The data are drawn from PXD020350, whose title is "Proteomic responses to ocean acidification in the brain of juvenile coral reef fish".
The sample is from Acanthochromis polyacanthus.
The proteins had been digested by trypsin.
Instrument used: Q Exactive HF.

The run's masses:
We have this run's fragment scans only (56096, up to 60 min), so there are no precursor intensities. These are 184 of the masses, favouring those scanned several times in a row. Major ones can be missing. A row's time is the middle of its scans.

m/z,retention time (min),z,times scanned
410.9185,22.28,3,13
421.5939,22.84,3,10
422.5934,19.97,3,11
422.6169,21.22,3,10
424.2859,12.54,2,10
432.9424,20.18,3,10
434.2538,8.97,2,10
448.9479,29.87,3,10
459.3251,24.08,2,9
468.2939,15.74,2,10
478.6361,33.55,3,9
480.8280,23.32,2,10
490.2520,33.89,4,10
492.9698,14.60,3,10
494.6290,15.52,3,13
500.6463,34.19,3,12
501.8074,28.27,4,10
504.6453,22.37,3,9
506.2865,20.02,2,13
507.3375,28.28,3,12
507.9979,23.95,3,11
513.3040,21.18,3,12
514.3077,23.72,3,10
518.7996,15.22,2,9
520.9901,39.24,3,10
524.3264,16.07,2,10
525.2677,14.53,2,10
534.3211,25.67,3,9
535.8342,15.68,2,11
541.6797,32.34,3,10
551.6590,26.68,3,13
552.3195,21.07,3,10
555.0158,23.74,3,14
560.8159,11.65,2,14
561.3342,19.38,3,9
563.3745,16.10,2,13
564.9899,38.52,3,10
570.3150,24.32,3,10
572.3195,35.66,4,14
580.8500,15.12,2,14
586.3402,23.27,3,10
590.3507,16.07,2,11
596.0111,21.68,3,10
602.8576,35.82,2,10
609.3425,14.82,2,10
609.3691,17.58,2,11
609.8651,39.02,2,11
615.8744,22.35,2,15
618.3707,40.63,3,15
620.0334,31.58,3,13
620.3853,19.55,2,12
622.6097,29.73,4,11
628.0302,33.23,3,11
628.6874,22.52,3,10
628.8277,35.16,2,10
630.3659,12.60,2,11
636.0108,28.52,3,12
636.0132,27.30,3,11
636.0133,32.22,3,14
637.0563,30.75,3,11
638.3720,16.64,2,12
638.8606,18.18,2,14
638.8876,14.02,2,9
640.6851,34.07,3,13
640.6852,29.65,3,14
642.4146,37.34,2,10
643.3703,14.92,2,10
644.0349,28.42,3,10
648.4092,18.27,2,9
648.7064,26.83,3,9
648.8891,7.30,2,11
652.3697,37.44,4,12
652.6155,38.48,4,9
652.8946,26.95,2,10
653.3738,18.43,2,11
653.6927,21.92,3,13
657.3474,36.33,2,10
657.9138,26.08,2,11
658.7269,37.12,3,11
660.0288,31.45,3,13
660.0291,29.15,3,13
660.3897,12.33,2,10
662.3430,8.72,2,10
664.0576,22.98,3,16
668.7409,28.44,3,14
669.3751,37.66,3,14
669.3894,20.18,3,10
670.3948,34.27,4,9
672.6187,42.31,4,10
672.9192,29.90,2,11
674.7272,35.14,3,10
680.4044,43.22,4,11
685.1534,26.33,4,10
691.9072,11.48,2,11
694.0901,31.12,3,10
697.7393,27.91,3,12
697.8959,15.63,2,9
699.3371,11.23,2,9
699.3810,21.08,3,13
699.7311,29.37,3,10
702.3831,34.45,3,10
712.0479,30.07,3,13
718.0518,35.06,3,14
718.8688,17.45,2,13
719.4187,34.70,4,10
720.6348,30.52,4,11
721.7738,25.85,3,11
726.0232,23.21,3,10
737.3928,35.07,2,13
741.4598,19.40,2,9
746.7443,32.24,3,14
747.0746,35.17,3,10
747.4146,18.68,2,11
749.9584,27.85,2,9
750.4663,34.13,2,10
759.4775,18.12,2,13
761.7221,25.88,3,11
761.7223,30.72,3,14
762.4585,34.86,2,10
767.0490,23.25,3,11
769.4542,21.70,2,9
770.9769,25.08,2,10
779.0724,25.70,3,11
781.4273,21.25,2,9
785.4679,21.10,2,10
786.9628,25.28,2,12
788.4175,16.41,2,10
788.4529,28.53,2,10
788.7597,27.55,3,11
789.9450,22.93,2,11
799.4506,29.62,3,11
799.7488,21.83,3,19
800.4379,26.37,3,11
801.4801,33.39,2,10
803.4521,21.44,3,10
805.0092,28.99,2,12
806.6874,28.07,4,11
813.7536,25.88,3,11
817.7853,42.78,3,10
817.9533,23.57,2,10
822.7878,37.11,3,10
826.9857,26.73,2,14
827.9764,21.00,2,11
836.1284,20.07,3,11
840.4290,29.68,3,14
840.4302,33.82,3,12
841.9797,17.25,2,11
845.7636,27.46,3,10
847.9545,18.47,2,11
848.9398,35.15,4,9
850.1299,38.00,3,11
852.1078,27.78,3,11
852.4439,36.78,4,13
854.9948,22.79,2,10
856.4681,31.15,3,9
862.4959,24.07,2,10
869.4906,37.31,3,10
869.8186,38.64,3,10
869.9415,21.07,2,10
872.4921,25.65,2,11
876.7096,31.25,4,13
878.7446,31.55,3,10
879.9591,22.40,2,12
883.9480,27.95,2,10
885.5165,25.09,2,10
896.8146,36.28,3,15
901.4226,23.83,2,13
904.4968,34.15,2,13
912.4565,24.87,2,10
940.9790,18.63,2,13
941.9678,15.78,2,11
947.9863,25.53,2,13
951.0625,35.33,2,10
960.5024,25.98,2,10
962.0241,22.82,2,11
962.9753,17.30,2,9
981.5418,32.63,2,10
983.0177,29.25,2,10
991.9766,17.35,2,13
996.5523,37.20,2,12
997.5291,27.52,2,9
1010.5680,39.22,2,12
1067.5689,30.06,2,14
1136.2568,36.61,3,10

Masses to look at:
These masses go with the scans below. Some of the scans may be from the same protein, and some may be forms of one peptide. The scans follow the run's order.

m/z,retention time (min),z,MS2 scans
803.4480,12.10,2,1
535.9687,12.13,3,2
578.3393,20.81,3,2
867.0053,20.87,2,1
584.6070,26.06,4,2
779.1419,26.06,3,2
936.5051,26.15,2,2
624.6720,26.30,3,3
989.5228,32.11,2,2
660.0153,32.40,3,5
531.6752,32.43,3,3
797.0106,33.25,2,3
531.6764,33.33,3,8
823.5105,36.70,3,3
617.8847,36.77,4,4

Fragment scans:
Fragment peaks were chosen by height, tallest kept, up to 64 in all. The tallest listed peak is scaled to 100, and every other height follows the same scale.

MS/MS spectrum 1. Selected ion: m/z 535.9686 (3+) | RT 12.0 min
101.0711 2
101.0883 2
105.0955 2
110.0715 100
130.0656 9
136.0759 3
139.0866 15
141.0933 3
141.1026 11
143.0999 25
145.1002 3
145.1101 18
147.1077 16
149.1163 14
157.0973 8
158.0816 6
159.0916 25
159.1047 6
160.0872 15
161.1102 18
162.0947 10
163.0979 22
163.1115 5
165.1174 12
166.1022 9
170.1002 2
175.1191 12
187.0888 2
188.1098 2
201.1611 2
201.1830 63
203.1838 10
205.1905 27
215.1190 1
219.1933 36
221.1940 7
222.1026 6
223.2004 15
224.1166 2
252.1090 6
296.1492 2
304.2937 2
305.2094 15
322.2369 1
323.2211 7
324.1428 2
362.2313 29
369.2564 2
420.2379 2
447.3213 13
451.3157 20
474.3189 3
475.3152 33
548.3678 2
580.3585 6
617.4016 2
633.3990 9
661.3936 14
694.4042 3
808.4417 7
Assignments:
| m/z | ion |
|---|---|
| 451.3157 | y1 |
| 580.3585 | y2 |
| 694.4042 | y3 |
| 808.4417 | y4 |
| 362.2313 | b1 |
| 475.3152 | b2 |
| 661.3936 | b3 |
| 447.3213 | a2 |
| 633.3990 | a3 |
| 110.0715 | imm(H) |
| 159.0916 | imm(W) |
| 305.2094 | cleaved tag |
Top hit: [+304.2054]-GIWHNNEK[+304.2054] [99%]

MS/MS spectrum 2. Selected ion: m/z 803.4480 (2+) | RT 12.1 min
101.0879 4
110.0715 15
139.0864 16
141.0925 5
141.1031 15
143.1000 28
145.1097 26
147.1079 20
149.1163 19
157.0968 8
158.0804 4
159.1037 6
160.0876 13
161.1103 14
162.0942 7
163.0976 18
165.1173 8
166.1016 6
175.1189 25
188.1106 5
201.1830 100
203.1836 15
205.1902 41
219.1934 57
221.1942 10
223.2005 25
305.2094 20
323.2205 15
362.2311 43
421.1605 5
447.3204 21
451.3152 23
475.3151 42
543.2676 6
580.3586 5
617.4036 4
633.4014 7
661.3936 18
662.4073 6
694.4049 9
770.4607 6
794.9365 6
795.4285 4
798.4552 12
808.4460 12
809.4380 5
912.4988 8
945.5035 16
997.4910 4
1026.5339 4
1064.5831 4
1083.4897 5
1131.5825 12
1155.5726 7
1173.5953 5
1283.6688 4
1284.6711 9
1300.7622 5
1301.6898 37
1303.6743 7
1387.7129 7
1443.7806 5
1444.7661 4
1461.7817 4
The same neutral mass as scan 1, in a different charge state and at about the same time. Recurring here: that scan's b1, b2, b3, y1, y2, y3 and y4.
Assignments:
| m/z | ion |
|---|---|
| 451.3152 | y1 |
| 580.3586 | y2 |
| 694.4049 | y3 |
| 808.4460 | y4 |
| 945.5035 | y5 |
| 1131.5825 | y6 |
| 362.2311 | b1 |
| 475.3151 | b2 |
| 661.3936 | b3 |
| 798.4552 | b4 |
| 912.4988 | b5 |
| 1026.5339 | b6 |
| 1155.5726 | b7 |
| 447.3204 | a2 |
| 633.4014 | a3 |
| 770.4607 | a4 |
| 794.9365 | precursor-17(2+) |
| 110.0715 | imm(H) |
| 305.2094 | cleaved tag |
Top hit: [+304.2054]-GIWHNNEK[+304.2054] [99%]

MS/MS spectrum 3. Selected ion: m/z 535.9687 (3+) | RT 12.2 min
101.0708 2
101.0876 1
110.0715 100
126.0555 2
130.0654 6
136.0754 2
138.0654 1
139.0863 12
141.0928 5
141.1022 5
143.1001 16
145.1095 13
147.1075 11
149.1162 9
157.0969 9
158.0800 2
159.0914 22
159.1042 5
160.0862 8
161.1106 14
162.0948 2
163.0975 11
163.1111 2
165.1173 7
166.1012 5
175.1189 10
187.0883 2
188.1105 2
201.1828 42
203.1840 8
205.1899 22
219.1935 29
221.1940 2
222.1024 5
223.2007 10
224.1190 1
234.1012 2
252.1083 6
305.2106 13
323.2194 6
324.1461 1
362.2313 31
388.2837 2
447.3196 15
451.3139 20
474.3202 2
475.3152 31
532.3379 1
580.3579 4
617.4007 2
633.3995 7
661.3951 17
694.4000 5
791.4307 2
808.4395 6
Same precursor as scan 1 and at about the same time. Shared peaks include scan 1's b1, b2, b3, y1, y2, y3 and y4.
Assignments:
| m/z | ion |
|---|---|
| 451.3139 | y1 |
| 580.3579 | y2 |
| 694.4000 | y3 |
| 808.4395 | y4 |
| 362.2313 | b1 |
| 475.3152 | b2 |
| 661.3951 | b3 |
| 447.3196 | a2 |
| 633.3995 | a3 |
| 252.1083 | internal HN |
| 324.1461 | internal WH |
| 110.0715 | imm(H) |
| 159.0914 | imm(W) |
| 305.2106 | cleaved tag |
Top hit: [+304.2054]-GIWHNNEK[+304.2054] [99%]

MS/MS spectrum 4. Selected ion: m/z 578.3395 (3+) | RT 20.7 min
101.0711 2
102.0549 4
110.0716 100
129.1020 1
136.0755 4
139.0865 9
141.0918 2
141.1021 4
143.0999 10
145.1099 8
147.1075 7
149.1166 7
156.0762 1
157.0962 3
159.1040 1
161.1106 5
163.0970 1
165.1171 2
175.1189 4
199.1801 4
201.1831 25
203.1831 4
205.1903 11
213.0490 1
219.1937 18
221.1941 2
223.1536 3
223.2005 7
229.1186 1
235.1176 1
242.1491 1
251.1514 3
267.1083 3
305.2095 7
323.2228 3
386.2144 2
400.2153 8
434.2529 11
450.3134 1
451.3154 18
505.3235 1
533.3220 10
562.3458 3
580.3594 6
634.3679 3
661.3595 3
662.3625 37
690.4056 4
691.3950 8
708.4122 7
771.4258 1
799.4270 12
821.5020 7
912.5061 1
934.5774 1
Assignments:
| m/z | ion |
|---|---|
| 451.3154 | y1 |
| 580.3594 | y2 |
| 708.4122 | y3 |
| 821.5020 | y4 |
| 934.5774 | y5 |
| 434.2529 | b1 |
| 533.3220 | b2 |
| 662.3625 | b3 |
| 799.4270 | b4 |
| 400.2153 | b4(2+) |
| 912.5061 | b5 |
| 562.3458 | y2-18 |
| 690.4056 | y3-18 |
| 691.3950 | y3-17 |
| 505.3235 | a2 |
| 634.3679 | a3 |
| 771.4258 | a4 |
| 223.1536 | internal HL-28 |
| 229.1186 | internal VE |
| 242.1491 | internal IQ |
| 251.1514 | internal HL |
| 267.1083 | internal EH |
| 101.0711 | imm(Q) |
| 102.0549 | imm(E) |
| 110.0716 | imm(H) |
| 305.2095 | cleaved tag |
Top hit: [+304.2054]-EVEHLIQEK[+304.2054] [99%]

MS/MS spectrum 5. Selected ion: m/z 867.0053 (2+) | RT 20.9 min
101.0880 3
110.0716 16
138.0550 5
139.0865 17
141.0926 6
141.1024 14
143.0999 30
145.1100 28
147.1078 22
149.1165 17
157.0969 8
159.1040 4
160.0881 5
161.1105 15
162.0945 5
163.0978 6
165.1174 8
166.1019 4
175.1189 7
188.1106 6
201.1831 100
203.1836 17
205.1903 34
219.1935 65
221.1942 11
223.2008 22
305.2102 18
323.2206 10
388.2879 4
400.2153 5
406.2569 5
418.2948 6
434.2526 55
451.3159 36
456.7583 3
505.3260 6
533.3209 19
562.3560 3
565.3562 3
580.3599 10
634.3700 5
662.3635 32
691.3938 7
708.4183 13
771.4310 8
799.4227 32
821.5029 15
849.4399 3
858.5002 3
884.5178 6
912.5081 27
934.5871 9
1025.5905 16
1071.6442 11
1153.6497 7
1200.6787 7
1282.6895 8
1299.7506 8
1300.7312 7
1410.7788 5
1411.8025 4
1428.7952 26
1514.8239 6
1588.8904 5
The same neutral mass as scan 4, at another charge and at about the same time. Recurring here: that scan's b4, b4(2+), b5, y1, y2, y3, y4 and y5.
Assignments:
| m/z | ion |
|---|---|
| 451.3159 | y1 |
| 580.3599 | y2 |
| 708.4183 | y3 |
| 821.5029 | y4 |
| 934.5871 | y5 |
| 1071.6442 | y6 |
| 1200.6787 | y7 |
| 1299.7506 | y8 |
| 434.2526 | b1 |
| 533.3209 | b2 |
| 662.3635 | b3 |
| 799.4227 | b4 |
| 400.2153 | b4(2+) |
| 912.5081 | b5 |
| 456.7583 | b5(2+) |
| 1025.5905 | b6 |
| 1153.6497 | b7 |
| 1282.6895 | b8 |
| 691.3938 | y3-17 |
| 406.2569 | a1 |
| 505.3260 | a2 |
| 634.3700 | a3 |
| 771.4310 | a4 |
| 884.5178 | a5 |
| 110.0716 | imm(H) |
| 305.2102 | cleaved tag |
Top hit: [+304.2054]-EVEHLIQEK[+304.2054] [99%]

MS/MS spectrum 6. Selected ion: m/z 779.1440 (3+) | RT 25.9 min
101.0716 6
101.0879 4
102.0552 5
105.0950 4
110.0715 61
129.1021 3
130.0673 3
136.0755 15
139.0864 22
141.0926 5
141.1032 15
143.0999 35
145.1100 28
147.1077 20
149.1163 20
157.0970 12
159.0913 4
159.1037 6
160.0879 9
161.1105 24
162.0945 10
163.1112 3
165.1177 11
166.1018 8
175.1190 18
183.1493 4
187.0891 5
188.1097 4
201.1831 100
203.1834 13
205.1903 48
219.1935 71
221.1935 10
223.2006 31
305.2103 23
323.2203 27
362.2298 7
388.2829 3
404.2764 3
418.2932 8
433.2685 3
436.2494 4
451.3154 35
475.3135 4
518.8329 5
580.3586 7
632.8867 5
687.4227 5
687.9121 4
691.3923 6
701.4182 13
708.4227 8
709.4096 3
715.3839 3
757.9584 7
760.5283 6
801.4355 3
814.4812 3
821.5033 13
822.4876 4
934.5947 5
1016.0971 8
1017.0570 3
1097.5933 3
Against scan 4, the neutral mass is about 602.41 Da heavier. Shared peaks include scan 4's y1, y2, y3, y4 and y5. Moved by the same mass, divided by the ion's charge: that scan's b4(2+) to 701.4182 (b7(2+) here).
Assignments:
| m/z | ion |
|---|---|
| 451.3154 | y1 |
| 580.3586 | y2 |
| 708.4227 | y3 |
| 821.5033 | y4 |
| 934.5947 | y5 |
| 362.2298 | b1 |
| 475.3135 | b2 |
| 518.8329 | b4(2+) |
| 632.8867 | b6(2+) |
| 701.4182 | b7(2+) |
| 757.9584 | b8(2+) |
| 691.3923 | y3-17 |
| 101.0716 | imm(Q) |
| 102.0552 | imm(E) |
| 110.0715 | imm(H) |
| 305.2103 | cleaved tag |
Top hit: [+304.2054]-GLK[+304.2054]EVEHLIQEK[+304.2054] [99%]

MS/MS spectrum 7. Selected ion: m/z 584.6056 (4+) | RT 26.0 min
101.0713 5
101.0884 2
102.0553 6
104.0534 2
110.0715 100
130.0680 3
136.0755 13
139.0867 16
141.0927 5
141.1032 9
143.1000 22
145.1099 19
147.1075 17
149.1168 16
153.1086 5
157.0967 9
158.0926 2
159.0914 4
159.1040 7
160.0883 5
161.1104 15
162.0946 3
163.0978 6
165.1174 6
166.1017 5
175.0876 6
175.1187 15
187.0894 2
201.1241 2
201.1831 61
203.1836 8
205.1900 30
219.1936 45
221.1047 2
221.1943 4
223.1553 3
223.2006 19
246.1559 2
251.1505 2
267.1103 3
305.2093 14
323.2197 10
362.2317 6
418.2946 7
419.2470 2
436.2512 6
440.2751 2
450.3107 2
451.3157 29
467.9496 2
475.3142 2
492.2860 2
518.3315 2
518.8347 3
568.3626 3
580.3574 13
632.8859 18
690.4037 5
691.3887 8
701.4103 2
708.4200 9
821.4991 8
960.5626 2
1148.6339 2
Same neutral mass as scan 6, in a different charge state and at about the same time. The peaks in common include scan 6's b2, b4(2+), b6(2+), b7(2+), y1, y2, y3 and y4.
Assignments:
| m/z | ion |
|---|---|
| 451.3157 | y1 |
| 580.3574 | y2 |
| 708.4200 | y3 |
| 821.4991 | y4 |
| 362.2317 | b1 |
| 475.3142 | b2 |
| 518.8347 | b4(2+) |
| 568.3626 | b5(2+) |
| 632.8859 | b6(2+) |
| 701.4103 | b7(2+) |
| 467.9496 | b7(3+) |
| 690.4037 | y3-18 |
| 691.3887 | y3-17 |
| 101.0713 | imm(Q) |
| 102.0553 | imm(E) |
| 110.0715 | imm(H) |
| 305.2093 | cleaved tag |
Top hit: [+304.2054]-GLK[+304.2054]EVEHLIQEK[+304.2054] [99%]

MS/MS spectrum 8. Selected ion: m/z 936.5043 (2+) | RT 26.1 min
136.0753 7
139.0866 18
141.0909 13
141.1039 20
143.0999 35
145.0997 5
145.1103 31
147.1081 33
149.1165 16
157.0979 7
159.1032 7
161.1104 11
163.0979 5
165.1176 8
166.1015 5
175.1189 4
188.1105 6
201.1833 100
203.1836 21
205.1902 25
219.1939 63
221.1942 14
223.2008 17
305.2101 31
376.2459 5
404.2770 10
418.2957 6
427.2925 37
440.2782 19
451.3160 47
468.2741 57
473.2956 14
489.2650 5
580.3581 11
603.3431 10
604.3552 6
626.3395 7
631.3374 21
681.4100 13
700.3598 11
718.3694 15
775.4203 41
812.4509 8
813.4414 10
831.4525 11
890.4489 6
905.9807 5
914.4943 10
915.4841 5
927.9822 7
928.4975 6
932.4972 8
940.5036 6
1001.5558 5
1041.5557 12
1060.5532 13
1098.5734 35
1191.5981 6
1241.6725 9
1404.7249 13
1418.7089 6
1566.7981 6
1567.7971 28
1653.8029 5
Assignments:
| m/z | ion |
|---|---|
| 451.3160 | y1 |
| 580.3581 | y2 |
| 681.4100 | y3 |
| 812.4509 | y4 |
| 940.5036 | y5 |
| 1041.5557 | y6 |
| 1241.6725 | y8 |
| 1404.7249 | y9 |
| 468.2741 | b1 |
| 631.3374 | b2 |
| 718.3694 | b3 |
| 831.4525 | b4 |
| 932.4972 | b5 |
| 1060.5532 | b6 |
| 1191.5981 | b7 |
| 700.3598 | b3-18 |
| 813.4414 | b4-18 |
| 914.4943 | b5-18 |
| 440.2782 | a1 |
| 603.3431 | a2 |
| 927.9822 | precursor-17(2+) |
| 136.0753 | imm(Y) |
| 305.2101 | cleaved tag |
Top hit: [+304.2054]-YYSLTQMTEK[+304.2054] [99%]

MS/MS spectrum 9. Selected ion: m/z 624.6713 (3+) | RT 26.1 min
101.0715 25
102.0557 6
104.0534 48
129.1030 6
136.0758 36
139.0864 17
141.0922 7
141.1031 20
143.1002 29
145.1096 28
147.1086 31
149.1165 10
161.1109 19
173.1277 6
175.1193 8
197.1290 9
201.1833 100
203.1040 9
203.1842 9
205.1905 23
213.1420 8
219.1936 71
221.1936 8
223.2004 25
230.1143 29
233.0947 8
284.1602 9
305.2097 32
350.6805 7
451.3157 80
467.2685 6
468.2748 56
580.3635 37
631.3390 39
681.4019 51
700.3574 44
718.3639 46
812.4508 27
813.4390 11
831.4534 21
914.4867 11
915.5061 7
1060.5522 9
Same neutral mass as scan 8, at another charge and at about the same time. Shared peaks include scan 8's b2, b3, b4, b6, y1, y2, y3 and y4.
Assignments:
| m/z | ion |
|---|---|
| 451.3157 | y1 |
| 580.3635 | y2 |
| 681.4019 | y3 |
| 812.4508 | y4 |
| 468.2748 | b1 |
| 631.3390 | b2 |
| 718.3639 | b3 |
| 831.4534 | b4 |
| 1060.5522 | b6 |
| 700.3574 | b3-18 |
| 813.4390 | b4-18 |
| 914.4867 | b5-18 |
| 230.1143 | internal TQ |
| 233.0947 | internal MT |
| 101.0715 | imm(Q) |
| 102.0557 | imm(E) |
| 104.0534 | imm(M) |
| 136.0758 | imm(Y) |
| 305.2097 | cleaved tag |
Top hit: [+304.2054]-YYSLTQMTEK[+304.2054] [99%]

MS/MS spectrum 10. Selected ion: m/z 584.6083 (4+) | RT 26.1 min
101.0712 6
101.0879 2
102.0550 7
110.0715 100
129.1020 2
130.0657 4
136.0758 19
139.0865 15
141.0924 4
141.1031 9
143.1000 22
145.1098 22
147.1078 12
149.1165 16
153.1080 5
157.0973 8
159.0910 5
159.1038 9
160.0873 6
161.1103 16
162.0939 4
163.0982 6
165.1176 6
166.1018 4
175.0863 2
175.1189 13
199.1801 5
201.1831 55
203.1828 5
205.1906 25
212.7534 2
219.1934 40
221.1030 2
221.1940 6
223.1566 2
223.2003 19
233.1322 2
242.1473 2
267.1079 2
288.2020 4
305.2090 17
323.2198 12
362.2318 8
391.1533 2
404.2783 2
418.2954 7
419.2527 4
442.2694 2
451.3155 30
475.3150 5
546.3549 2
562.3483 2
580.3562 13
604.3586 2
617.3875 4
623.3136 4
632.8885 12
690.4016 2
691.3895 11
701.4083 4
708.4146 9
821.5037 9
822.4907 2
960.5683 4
The same neutral mass as scan 6, in a different charge state and at about the same time. The peaks in common include scan 6's b1, b2, b6(2+), b7(2+), y1, y2, y3 and y4.
Assignments:
| m/z | ion |
|---|---|
| 451.3155 | y1 |
| 580.3562 | y2 |
| 708.4146 | y3 |
| 821.5037 | y4 |
| 362.2318 | b1 |
| 475.3150 | b2 |
| 632.8885 | b6(2+) |
| 701.4083 | b7(2+) |
| 562.3483 | y2-18 |
| 690.4016 | y3-18 |
| 691.3895 | y3-17 |
| 101.0712 | imm(Q) |
| 102.0550 | imm(E) |
| 110.0715 | imm(H) |
| 305.2090 | cleaved tag |
Top hit: [+304.2054]-GLK[+304.2054]EVEHLIQEK[+304.2054] [99%]

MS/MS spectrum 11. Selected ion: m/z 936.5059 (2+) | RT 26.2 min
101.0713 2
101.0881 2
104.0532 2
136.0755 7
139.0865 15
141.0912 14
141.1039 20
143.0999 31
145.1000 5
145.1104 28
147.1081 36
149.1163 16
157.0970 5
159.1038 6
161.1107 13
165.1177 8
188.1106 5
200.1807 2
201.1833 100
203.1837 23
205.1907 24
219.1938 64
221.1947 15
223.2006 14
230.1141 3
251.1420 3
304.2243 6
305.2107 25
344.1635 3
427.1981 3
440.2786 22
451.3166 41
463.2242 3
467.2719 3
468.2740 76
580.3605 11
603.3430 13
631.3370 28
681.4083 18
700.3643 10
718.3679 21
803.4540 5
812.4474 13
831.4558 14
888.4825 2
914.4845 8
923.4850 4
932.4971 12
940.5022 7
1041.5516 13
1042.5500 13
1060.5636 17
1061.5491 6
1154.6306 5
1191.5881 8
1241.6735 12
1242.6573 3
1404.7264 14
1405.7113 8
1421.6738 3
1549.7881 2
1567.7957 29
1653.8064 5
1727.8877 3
The same precursor as scan 8 and at about the same time. Shared peaks include that scan's y1, y2, y3, y4, y5, y6, y8 and y9.
Assignments:
| m/z | ion |
|---|---|
| 451.3166 | y1 |
| 580.3605 | y2 |
| 681.4083 | y3 |
| 812.4474 | y4 |
| 940.5022 | y5 |
| 1041.5516 | y6 |
| 1154.6306 | y7 |
| 1241.6735 | y8 |
| 1404.7264 | y9 |
| 468.2740 | b1 |
| 631.3370 | b2 |
| 718.3679 | b3 |
| 831.4558 | b4 |
| 932.4971 | b5 |
| 1060.5636 | b6 |
| 1191.5881 | b7 |
| 1421.6738 | b9 |
| 923.4850 | y5-17 |
| 700.3643 | b3-18 |
| 914.4845 | b5-18 |
| 1042.5500 | b6-18 |
| 440.2786 | a1 |
| 603.3430 | a2 |
| 803.4540 | a4 |
| 230.1141 | internal TQ |
| 101.0713 | imm(Q) |
| 104.0532 | imm(M) |
| 136.0755 | imm(Y) |
| 305.2107 | cleaved tag |
Top hit: [+304.2054]-YYSLTQMTEK[+304.2054] [99%]

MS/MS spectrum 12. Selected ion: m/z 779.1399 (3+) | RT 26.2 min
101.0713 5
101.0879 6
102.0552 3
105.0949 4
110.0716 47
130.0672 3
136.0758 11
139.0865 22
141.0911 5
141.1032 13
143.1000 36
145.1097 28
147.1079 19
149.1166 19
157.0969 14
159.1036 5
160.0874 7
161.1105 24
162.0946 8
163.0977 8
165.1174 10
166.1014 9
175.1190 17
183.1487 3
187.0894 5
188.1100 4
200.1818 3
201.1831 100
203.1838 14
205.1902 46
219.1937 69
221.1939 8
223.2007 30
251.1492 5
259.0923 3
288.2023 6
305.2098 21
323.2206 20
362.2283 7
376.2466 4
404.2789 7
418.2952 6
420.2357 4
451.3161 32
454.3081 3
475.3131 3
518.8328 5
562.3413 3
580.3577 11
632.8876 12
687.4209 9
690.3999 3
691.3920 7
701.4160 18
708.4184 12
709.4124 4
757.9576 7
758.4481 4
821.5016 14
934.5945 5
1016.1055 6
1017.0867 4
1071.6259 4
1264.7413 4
The same neutral mass as scan 7, in a different charge state and at about the same time. The peaks in common include that scan's b2, b4(2+), b6(2+), b7(2+), y1, y2, y3 and y4.
Assignments:
| m/z | ion |
|---|---|
| 451.3161 | y1 |
| 580.3577 | y2 |
| 708.4184 | y3 |
| 821.5016 | y4 |
| 934.5945 | y5 |
| 1071.6259 | y6 |
| 362.2283 | b1 |
| 475.3131 | b2 |
| 454.3081 | b3(2+) |
| 518.8328 | b4(2+) |
| 632.8876 | b6(2+) |
| 701.4160 | b7(2+) |
| 757.9576 | b8(2+) |
| 562.3413 | y2-18 |
| 690.3999 | y3-18 |
| 691.3920 | y3-17 |
| 101.0713 | imm(Q) |
| 102.0552 | imm(E) |
| 110.0716 | imm(H) |
| 305.2098 | cleaved tag |
Top hit: [+304.2054]-GLK[+304.2054]EVEHLIQEK[+304.2054] [99%]

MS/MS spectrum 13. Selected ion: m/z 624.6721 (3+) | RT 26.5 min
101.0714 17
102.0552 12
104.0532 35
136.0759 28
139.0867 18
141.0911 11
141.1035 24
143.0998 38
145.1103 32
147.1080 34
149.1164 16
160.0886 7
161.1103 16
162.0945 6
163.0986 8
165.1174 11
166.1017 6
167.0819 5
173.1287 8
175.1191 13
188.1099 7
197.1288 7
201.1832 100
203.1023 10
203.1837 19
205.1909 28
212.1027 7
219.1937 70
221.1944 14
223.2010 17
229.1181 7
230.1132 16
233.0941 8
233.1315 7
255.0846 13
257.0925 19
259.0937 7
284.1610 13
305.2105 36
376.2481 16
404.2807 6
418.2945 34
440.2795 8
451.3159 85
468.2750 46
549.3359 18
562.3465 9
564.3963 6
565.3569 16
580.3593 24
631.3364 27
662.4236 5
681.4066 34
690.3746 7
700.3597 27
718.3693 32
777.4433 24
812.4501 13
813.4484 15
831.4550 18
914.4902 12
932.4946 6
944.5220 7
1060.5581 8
The same neutral mass as scan 8, at another charge and at about the same time. Shared peaks include scan 8's b3, b4, b5, b6, y1, y2, y3 and y4.
Assignments:
| m/z | ion |
|---|---|
| 451.3159 | y1 |
| 580.3593 | y2 |
| 681.4066 | y3 |
| 812.4501 | y4 |
| 468.2750 | b1 |
| 631.3364 | b2 |
| 718.3693 | b3 |
| 831.4550 | b4 |
| 932.4946 | b5 |
| 1060.5581 | b6 |
| 562.3465 | y2-18 |
| 700.3597 | b3-18 |
| 813.4484 | b4-18 |
| 914.4902 | b5-18 |
| 440.2795 | a1 |
| 690.3746 | a3 |
| 101.0714 | imm(Q) |
| 102.0552 | imm(E) |
| 104.0532 | imm(M) |
| 136.0759 | imm(Y) |
| 305.2105 | cleaved tag |
Top hit: [+304.2054]-YYSLTQMTEK[+304.2054] [99%]

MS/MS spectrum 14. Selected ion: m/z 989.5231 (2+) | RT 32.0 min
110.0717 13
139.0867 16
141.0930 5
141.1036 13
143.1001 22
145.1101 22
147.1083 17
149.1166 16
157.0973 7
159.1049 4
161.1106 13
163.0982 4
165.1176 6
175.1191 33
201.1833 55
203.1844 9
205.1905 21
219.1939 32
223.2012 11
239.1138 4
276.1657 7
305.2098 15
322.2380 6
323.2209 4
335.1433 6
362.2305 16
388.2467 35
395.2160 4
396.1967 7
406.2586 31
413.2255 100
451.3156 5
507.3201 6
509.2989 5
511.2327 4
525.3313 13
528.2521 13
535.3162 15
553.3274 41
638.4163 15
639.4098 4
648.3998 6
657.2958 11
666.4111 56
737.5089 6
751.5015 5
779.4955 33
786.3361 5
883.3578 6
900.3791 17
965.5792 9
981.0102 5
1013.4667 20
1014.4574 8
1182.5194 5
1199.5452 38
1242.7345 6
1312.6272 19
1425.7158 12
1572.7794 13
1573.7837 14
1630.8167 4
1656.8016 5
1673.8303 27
Assignments:
| m/z | ion |
|---|---|
| 175.1191 | y1 |
| 276.1657 | y2 |
| 413.2255 | y3 |
| 528.2521 | y4 |
| 657.2958 | y5 |
| 786.3361 | y6 |
| 900.3791 | y7 |
| 1013.4667 | y8 |
| 1199.5452 | y9 |
| 1312.6272 | y10 |
| 1425.7158 | y11 |
| 1572.7794 | y12 |
| 406.2586 | b1 |
| 553.3274 | b2 |
| 666.4111 | b3 |
| 779.4955 | b4 |
| 965.5792 | b5 |
| 395.2160 | y3-18 |
| 396.1967 | y3-17 |
| 883.3578 | y7-17 |
| 1182.5194 | y9-17 |
| 535.3162 | b2-18 |
| 648.3998 | b3-18 |
| 525.3313 | a2 |
| 638.4163 | a3 |
| 751.5015 | a4 |
| 981.0102 | precursor-17(2+) |
| 239.1138 | internal HT |
| 110.0717 | imm(H) |
| 305.2098 | cleaved tag |
| 1573.7837 | y12+i |
Top hit: [+304.2054]-TFLIWINEEDHTR [99%]

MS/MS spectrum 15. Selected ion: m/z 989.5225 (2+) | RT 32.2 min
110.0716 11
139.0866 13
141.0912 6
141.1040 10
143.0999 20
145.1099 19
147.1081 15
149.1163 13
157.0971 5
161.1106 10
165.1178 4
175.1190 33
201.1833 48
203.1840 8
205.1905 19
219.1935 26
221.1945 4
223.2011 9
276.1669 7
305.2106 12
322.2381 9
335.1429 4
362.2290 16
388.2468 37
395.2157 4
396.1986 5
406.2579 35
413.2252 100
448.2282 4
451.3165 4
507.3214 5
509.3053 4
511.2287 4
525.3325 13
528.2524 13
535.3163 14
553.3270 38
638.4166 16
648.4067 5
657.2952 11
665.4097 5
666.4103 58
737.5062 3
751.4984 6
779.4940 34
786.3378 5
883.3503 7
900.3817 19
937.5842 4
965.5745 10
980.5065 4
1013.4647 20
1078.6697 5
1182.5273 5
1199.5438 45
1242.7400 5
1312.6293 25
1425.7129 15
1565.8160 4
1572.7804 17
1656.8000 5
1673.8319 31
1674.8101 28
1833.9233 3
Same precursor as scan 14 and at about the same time. The peaks in common include scan 14's y5, y6, y7, y8, y9, y10, y11 and y12.
Assignments:
| m/z | ion |
|---|---|
| 175.1190 | y1 |
| 276.1669 | y2 |
| 413.2252 | y3 |
| 528.2524 | y4 |
| 657.2952 | y5 |
| 786.3378 | y6 |
| 900.3817 | y7 |
| 1013.4647 | y8 |
| 1199.5438 | y9 |
| 1312.6293 | y10 |
| 1425.7129 | y11 |
| 1572.7804 | y12 |
| 406.2579 | b1 |
| 553.3270 | b2 |
| 666.4103 | b3 |
| 779.4940 | b4 |
| 965.5745 | b5 |
| 1078.6697 | b6 |
| 1565.8160 | b10 |
| 395.2157 | y3-18 |
| 396.1986 | y3-17 |
| 511.2287 | y4-17 |
| 883.3503 | y7-17 |
| 1182.5273 | y9-17 |
| 535.3163 | b2-18 |
| 648.4067 | b3-18 |
| 525.3325 | a2 |
| 638.4166 | a3 |
| 751.4984 | a4 |
| 937.5842 | a5 |
| 980.5065 | precursor-18(2+) |
| 110.0716 | imm(H) |
| 305.2106 | cleaved tag |
Top hit: [+304.2054]-TFLIWINEEDHTR [99%]

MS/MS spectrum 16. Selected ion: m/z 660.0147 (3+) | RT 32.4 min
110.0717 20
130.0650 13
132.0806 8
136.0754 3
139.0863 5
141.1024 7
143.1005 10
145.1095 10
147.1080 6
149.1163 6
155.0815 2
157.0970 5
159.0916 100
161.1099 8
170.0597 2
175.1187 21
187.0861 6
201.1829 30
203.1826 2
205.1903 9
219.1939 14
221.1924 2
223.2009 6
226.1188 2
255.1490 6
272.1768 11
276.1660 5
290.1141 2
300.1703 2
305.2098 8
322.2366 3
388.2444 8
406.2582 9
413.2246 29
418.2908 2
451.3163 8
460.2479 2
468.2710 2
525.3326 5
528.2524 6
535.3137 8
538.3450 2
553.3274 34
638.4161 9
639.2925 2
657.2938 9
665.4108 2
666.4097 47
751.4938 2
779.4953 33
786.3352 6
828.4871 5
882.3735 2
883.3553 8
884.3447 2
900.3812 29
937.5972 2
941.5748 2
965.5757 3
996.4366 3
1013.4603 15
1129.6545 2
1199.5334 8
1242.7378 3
Same neutral mass as scan 15, at another charge and at about the same time. Recurring here: scan 15's y2, y3, y4, y5, y6, y7, y8 and y9.
Assignments:
| m/z | ion |
|---|---|
| 175.1187 | y1 |
| 276.1660 | y2 |
| 413.2246 | y3 |
| 528.2524 | y4 |
| 657.2938 | y5 |
| 786.3352 | y6 |
| 900.3812 | y7 |
| 1013.4603 | y8 |
| 1199.5334 | y9 |
| 406.2582 | b1 |
| 553.3274 | b2 |
| 666.4097 | b3 |
| 779.4953 | b4 |
| 965.5757 | b5 |
| 882.3735 | y7-18 |
| 883.3553 | y7-17 |
| 996.4366 | y8-17 |
| 535.3137 | b2-18 |
| 525.3326 | a2 |
| 638.4161 | a3 |
| 272.1768 | internal IW-28 |
| 300.1703 | internal IW |
| 110.0717 | imm(H) |
| 159.0916 | imm(W) |
| 305.2098 | cleaved tag |
Top hit: [+304.2054]-TFLIWINEEDHTR [99%]

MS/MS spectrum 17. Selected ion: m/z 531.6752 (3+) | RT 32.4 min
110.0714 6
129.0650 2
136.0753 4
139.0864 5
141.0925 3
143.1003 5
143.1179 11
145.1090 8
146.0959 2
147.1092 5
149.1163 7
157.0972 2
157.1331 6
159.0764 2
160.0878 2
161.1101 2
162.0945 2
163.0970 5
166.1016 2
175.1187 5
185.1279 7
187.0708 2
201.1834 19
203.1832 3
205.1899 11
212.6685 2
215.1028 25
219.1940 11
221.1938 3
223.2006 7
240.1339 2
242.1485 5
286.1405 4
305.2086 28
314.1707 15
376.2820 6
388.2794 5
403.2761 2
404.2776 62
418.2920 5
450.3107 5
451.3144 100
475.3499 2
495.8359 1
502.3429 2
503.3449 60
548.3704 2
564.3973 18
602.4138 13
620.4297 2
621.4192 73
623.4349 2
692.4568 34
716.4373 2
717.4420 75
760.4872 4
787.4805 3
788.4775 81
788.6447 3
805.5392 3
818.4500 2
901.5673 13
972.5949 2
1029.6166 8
Assignments:
| m/z | ion |
|---|---|
| 451.3144 | y1 |
| 564.3973 | y2 |
| 621.4192 | y3 |
| 692.4568 | y4 |
| 805.5392 | y5 |
| 403.2761 | y5(2+) |
| 404.2776 | b1 |
| 503.3449 | b2 |
| 602.4138 | b3 |
| 717.4420 | b4 |
| 788.4775 | b5 |
| 901.5673 | b6 |
| 972.5949 | b7 |
| 1029.6166 | b8 |
| 376.2820 | a1 |
| 475.3499 | a2 |
| 129.0650 | internal AG |
| 157.1331 | internal AL-28 |
| 159.0764 | internal DA-28 |
| 185.1279 | internal AL |
| 187.0708 | internal DA |
| 215.1028 | internal VD |
| 242.1485 | internal LAG |
| 314.1707 | internal VVD |
| 305.2086 | cleaved tag |
Top hit: [+304.2054]-VVVDALAGLK[+304.2054] [99%]

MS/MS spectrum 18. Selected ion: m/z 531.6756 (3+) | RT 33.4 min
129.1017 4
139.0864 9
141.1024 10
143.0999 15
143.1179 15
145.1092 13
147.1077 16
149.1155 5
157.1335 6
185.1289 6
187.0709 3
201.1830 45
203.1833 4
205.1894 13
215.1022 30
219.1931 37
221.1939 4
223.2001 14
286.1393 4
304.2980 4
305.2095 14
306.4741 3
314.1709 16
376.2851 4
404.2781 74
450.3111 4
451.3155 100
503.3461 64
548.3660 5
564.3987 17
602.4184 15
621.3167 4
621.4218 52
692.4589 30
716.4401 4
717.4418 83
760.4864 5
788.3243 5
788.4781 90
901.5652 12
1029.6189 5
Same precursor as scan 17. The peaks in common include scan 17's b4, b5, b6, b8, y1, y2, y3 and y4.
Assignments:
| m/z | ion |
|---|---|
| 451.3155 | y1 |
| 564.3987 | y2 |
| 621.4218 | y3 |
| 692.4589 | y4 |
| 404.2781 | b1 |
| 503.3461 | b2 |
| 602.4184 | b3 |
| 717.4418 | b4 |
| 788.4781 | b5 |
| 901.5652 | b6 |
| 1029.6189 | b8 |
| 376.2851 | a1 |
| 760.4864 | a5 |
| 157.1335 | internal AL-28 |
| 185.1289 | internal AL |
| 187.0709 | internal DA |
| 215.1022 | internal VD |
| 286.1393 | internal VDA |
| 314.1709 | internal VVD |
| 305.2095 | cleaved tag |
Top hit: [+304.2054]-VVVDALAGLK[+304.2054] [99%]

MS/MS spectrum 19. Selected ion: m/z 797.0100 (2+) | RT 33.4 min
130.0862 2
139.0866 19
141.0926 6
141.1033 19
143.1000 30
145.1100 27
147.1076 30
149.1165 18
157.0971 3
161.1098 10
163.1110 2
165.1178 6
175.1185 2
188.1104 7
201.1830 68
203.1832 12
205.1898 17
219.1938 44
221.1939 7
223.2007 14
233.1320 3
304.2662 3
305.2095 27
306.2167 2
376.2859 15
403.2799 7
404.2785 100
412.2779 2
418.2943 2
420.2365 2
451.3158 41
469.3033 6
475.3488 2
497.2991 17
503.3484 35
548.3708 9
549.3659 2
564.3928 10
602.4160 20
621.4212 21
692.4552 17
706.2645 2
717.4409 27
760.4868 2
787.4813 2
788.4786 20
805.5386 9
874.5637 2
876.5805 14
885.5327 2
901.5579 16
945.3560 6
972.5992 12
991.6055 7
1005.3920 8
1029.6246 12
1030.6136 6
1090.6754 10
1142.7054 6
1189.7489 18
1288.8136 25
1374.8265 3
The same neutral mass as scan 18, at another charge and at about the same time. Recurring here: scan 18's b4, b5, b6, b8, y1, y2, y3 and y4.
Assignments:
| m/z | ion |
|---|---|
| 451.3158 | y1 |
| 564.3928 | y2 |
| 621.4212 | y3 |
| 692.4552 | y4 |
| 805.5386 | y5 |
| 403.2799 | y5(2+) |
| 876.5805 | y6 |
| 991.6055 | y7 |
| 1090.6754 | y8 |
| 1189.7489 | y9 |
| 404.2785 | b1 |
| 503.3484 | b2 |
| 602.4160 | b3 |
| 717.4409 | b4 |
| 788.4786 | b5 |
| 901.5579 | b6 |
| 972.5992 | b7 |
| 1029.6246 | b8 |
| 1142.7054 | b9 |
| 376.2859 | a1 |
| 475.3488 | a2 |
| 760.4868 | a5 |
| 305.2095 | cleaved tag |
Top hit: [+304.2054]-VVVDALAGLK[+304.2054] [99%]

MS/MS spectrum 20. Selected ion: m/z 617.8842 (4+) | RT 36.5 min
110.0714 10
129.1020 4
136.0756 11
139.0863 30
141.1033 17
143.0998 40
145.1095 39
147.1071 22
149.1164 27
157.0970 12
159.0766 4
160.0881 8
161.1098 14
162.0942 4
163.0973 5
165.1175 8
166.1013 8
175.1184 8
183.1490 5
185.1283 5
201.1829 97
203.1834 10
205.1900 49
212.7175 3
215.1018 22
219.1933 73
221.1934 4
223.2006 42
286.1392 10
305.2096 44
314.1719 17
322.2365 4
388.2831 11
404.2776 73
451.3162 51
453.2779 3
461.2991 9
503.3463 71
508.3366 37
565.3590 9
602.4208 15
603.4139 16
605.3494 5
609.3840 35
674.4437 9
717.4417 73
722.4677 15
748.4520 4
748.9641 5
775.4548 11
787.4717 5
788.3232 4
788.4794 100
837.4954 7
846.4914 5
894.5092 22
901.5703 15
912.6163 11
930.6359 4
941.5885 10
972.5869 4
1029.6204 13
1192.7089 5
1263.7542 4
Relative to scan 19, this peptide measures about 875.50 Da heavier. Recurring here: that scan's b1, b2, b3, b4, b5, b6, b8 and y1.
Assignments:
| m/z | ion |
|---|---|
| 451.3162 | y1 |
| 508.3366 | y2 |
| 609.3840 | y3 |
| 722.4677 | y4 |
| 837.4954 | y5 |
| 894.5092 | y6 |
| 748.9641 | y9(2+) |
| 404.2776 | b1 |
| 503.3463 | b2 |
| 602.4208 | b3 |
| 717.4417 | b4 |
| 788.4794 | b5 |
| 901.5703 | b6 |
| 1029.6204 | b8 |
| 159.0766 | internal TG |
| 185.1283 | internal AL |
| 215.1018 | internal VD |
| 286.1392 | internal VDA |
| 314.1719 | internal VVD |
| 603.4139 | internal GLK[+304.2054] |
| 605.3494 | internal K[+304.2054]GD |
| 674.4437 | internal AGLK[+304.2054] |
| 305.2096 | cleaved tag |
Top hit: [+304.2054]-VVVDALAGLK[+304.2054]GDLTGK[+304.2054] [99%]

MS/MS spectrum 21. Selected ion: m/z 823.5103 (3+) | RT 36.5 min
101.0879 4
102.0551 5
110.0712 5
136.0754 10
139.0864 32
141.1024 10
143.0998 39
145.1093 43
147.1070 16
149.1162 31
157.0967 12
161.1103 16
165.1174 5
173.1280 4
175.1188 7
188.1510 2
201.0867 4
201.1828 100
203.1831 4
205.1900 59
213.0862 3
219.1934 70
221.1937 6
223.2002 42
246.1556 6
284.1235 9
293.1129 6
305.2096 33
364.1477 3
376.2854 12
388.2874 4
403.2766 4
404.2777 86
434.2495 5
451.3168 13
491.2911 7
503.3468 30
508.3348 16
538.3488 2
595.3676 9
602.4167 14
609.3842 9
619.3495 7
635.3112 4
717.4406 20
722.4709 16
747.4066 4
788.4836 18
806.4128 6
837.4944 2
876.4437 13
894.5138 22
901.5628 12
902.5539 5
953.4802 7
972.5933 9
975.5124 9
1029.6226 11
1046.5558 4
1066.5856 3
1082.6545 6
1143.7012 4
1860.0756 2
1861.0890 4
The same neutral mass as scan 20, in a different charge state and at about the same time. Recurring here: that scan's b6, b8, y1, y2, y3, y4, y5 and y6.
Assignments:
| m/z | ion |
|---|---|
| 451.3168 | y1 |
| 508.3348 | y2 |
| 609.3842 | y3 |
| 722.4709 | y4 |
| 837.4944 | y5 |
| 894.5138 | y6 |
| 404.2777 | b1 |
| 503.3468 | b2 |
| 602.4167 | b3 |
| 717.4406 | b4 |
| 788.4836 | b5 |
| 901.5628 | b6 |
| 972.5933 | b7 |
| 1029.6226 | b8 |
| 246.1556 | y2-17(2+) |
| 376.2854 | a1 |
| 305.2096 | cleaved tag |
Top hit: [+304.2054]-VVVDALAGLK[+304.2054]GDLTGK[+304.2054] [99%]

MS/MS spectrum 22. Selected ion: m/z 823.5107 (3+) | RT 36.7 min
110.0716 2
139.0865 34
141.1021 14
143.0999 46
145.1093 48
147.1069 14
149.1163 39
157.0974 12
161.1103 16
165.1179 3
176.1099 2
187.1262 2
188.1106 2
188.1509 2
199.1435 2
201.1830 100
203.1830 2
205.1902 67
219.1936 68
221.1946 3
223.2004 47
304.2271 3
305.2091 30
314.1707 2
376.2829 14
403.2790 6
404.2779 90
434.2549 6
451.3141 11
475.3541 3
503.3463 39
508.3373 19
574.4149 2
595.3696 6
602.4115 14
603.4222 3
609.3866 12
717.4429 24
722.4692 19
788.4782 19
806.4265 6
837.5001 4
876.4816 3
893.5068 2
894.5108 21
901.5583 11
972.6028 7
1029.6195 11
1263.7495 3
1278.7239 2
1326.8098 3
Same precursor as scan 21 and at about the same time. The peaks in common include that scan's b7, b8, y1, y2, y3, y4, y5 and y6.
Assignments:
| m/z | ion |
|---|---|
| 451.3141 | y1 |
| 508.3373 | y2 |
| 609.3866 | y3 |
| 722.4692 | y4 |
| 837.5001 | y5 |
| 894.5108 | y6 |
| 1326.8098 | y7 |
| 404.2779 | b1 |
| 503.3463 | b2 |
| 602.4115 | b3 |
| 717.4429 | b4 |
| 788.4782 | b5 |
| 901.5583 | b6 |
| 972.6028 | b7 |
| 1029.6195 | b8 |
| 376.2829 | a1 |
| 475.3541 | a2 |
| 574.4149 | a3 |
| 314.1707 | internal VVD |
| 305.2091 | cleaved tag |
Top hit: [+304.2054]-VVVDALAGLK[+304.2054]GDLTGK[+304.2054] [99%]

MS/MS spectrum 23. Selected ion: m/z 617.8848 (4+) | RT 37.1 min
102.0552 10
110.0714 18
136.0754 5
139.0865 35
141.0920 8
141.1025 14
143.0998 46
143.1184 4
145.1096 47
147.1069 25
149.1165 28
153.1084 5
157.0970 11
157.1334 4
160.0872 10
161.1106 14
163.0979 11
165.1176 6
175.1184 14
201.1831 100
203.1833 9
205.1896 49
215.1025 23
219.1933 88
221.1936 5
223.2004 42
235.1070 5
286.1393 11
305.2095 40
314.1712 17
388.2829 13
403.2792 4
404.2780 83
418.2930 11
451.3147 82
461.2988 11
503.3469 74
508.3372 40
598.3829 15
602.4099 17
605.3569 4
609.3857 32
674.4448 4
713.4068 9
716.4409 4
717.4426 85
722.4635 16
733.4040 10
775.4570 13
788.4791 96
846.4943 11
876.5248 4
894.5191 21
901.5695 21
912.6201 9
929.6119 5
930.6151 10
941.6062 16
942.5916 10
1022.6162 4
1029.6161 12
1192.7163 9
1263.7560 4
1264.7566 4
Same neutral mass as scan 22, at another charge and at about the same time. Recurring here: that scan's b5, b6, b8, y1, y2, y3, y4 and y6.
Assignments:
| m/z | ion |
|---|---|
| 451.3147 | y1 |
| 508.3372 | y2 |
| 609.3857 | y3 |
| 722.4635 | y4 |
| 894.5191 | y6 |
| 404.2780 | b1 |
| 503.3469 | b2 |
| 602.4099 | b3 |
| 717.4426 | b4 |
| 788.4791 | b5 |
| 901.5695 | b6 |
| 1029.6161 | b8 |
| 286.1393 | internal VDA |
| 314.1712 | internal VVD |
| 605.3569 | internal K[+304.2054]GD |
| 674.4448 | internal AGLK[+304.2054] |
| 305.2095 | cleaved tag |
Top hit: [+304.2054]-VVVDALAGLK[+304.2054]GDLTGK[+304.2054] [99%]

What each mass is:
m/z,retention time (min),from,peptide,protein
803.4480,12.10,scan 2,[+304.2054]-GIWHNNEK[+304.2054],"Creatine kinase U-type, mitochondrial (A0A3Q1FIJ3)"
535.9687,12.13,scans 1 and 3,[+304.2054]-GIWHNNEK[+304.2054],"Creatine kinase U-type, mitochondrial (A0A3Q1FIJ3)"
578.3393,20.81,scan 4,[+304.2054]-EVEHLIQEK[+304.2054],"Creatine kinase U-type, mitochondrial (A0A3Q1FIJ3)"
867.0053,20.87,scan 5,[+304.2054]-EVEHLIQEK[+304.2054],"Creatine kinase U-type, mitochondrial (A0A3Q1FIJ3)"
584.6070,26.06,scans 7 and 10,[+304.2054]-GLK[+304.2054]EVEHLIQEK[+304.2054],"Creatine kinase U-type, mitochondrial (A0A3Q1FIJ3)"
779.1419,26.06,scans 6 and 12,[+304.2054]-GLK[+304.2054]EVEHLIQEK[+304.2054],"Creatine kinase U-type, mitochondrial (A0A3Q1FIJ3)"
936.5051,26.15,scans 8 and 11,[+304.2054]-YYSLTQMTEK[+304.2054],"Creatine kinase U-type, mitochondrial (A0A3Q1FIJ3)"
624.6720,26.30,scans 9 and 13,[+304.2054]-YYSLTQMTEK[+304.2054],"Creatine kinase U-type, mitochondrial (A0A3Q1FIJ3)"
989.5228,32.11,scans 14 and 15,[+304.2054]-TFLIWINEEDHTR,"Creatine kinase U-type, mitochondrial (A0A3Q1FIJ3)"
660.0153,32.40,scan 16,[+304.2054]-TFLIWINEEDHTR,"Creatine kinase U-type, mitochondrial (A0A3Q1FIJ3)"
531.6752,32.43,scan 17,[+304.2054]-VVVDALAGLK[+304.2054],"Creatine kinase U-type, mitochondrial (A0A3Q1FIJ3)"
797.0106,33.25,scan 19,[+304.2054]-VVVDALAGLK[+304.2054],"Creatine kinase U-type, mitochondrial (A0A3Q1FIJ3)"
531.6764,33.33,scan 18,[+304.2054]-VVVDALAGLK[+304.2054],"Creatine kinase U-type, mitochondrial (A0A3Q1FIJ3)"
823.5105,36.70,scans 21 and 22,[+304.2054]-VVVDALAGLK[+304.2054]GDLTGK[+304.2054],"Creatine kinase U-type, mitochondrial (A0A3Q1FIJ3)"
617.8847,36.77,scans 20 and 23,[+304.2054]-VVVDALAGLK[+304.2054]GDLTGK[+304.2054],"Creatine kinase U-type, mitochondrial (A0A3Q1FIJ3)"

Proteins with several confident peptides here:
- Scans 1, 2, 3, 4, 5, 6, 7, 8, 9, 10, 11, 12, 13, 14, 15, 16, 17, 18, 19, 20, 21, 22 and 23: 7 peptides of Creatine kinase U-type, mitochondrial (A0A3Q1FIJ3). These scans cover residues 189-214, 248-268 and 288-299 of its 415 residues.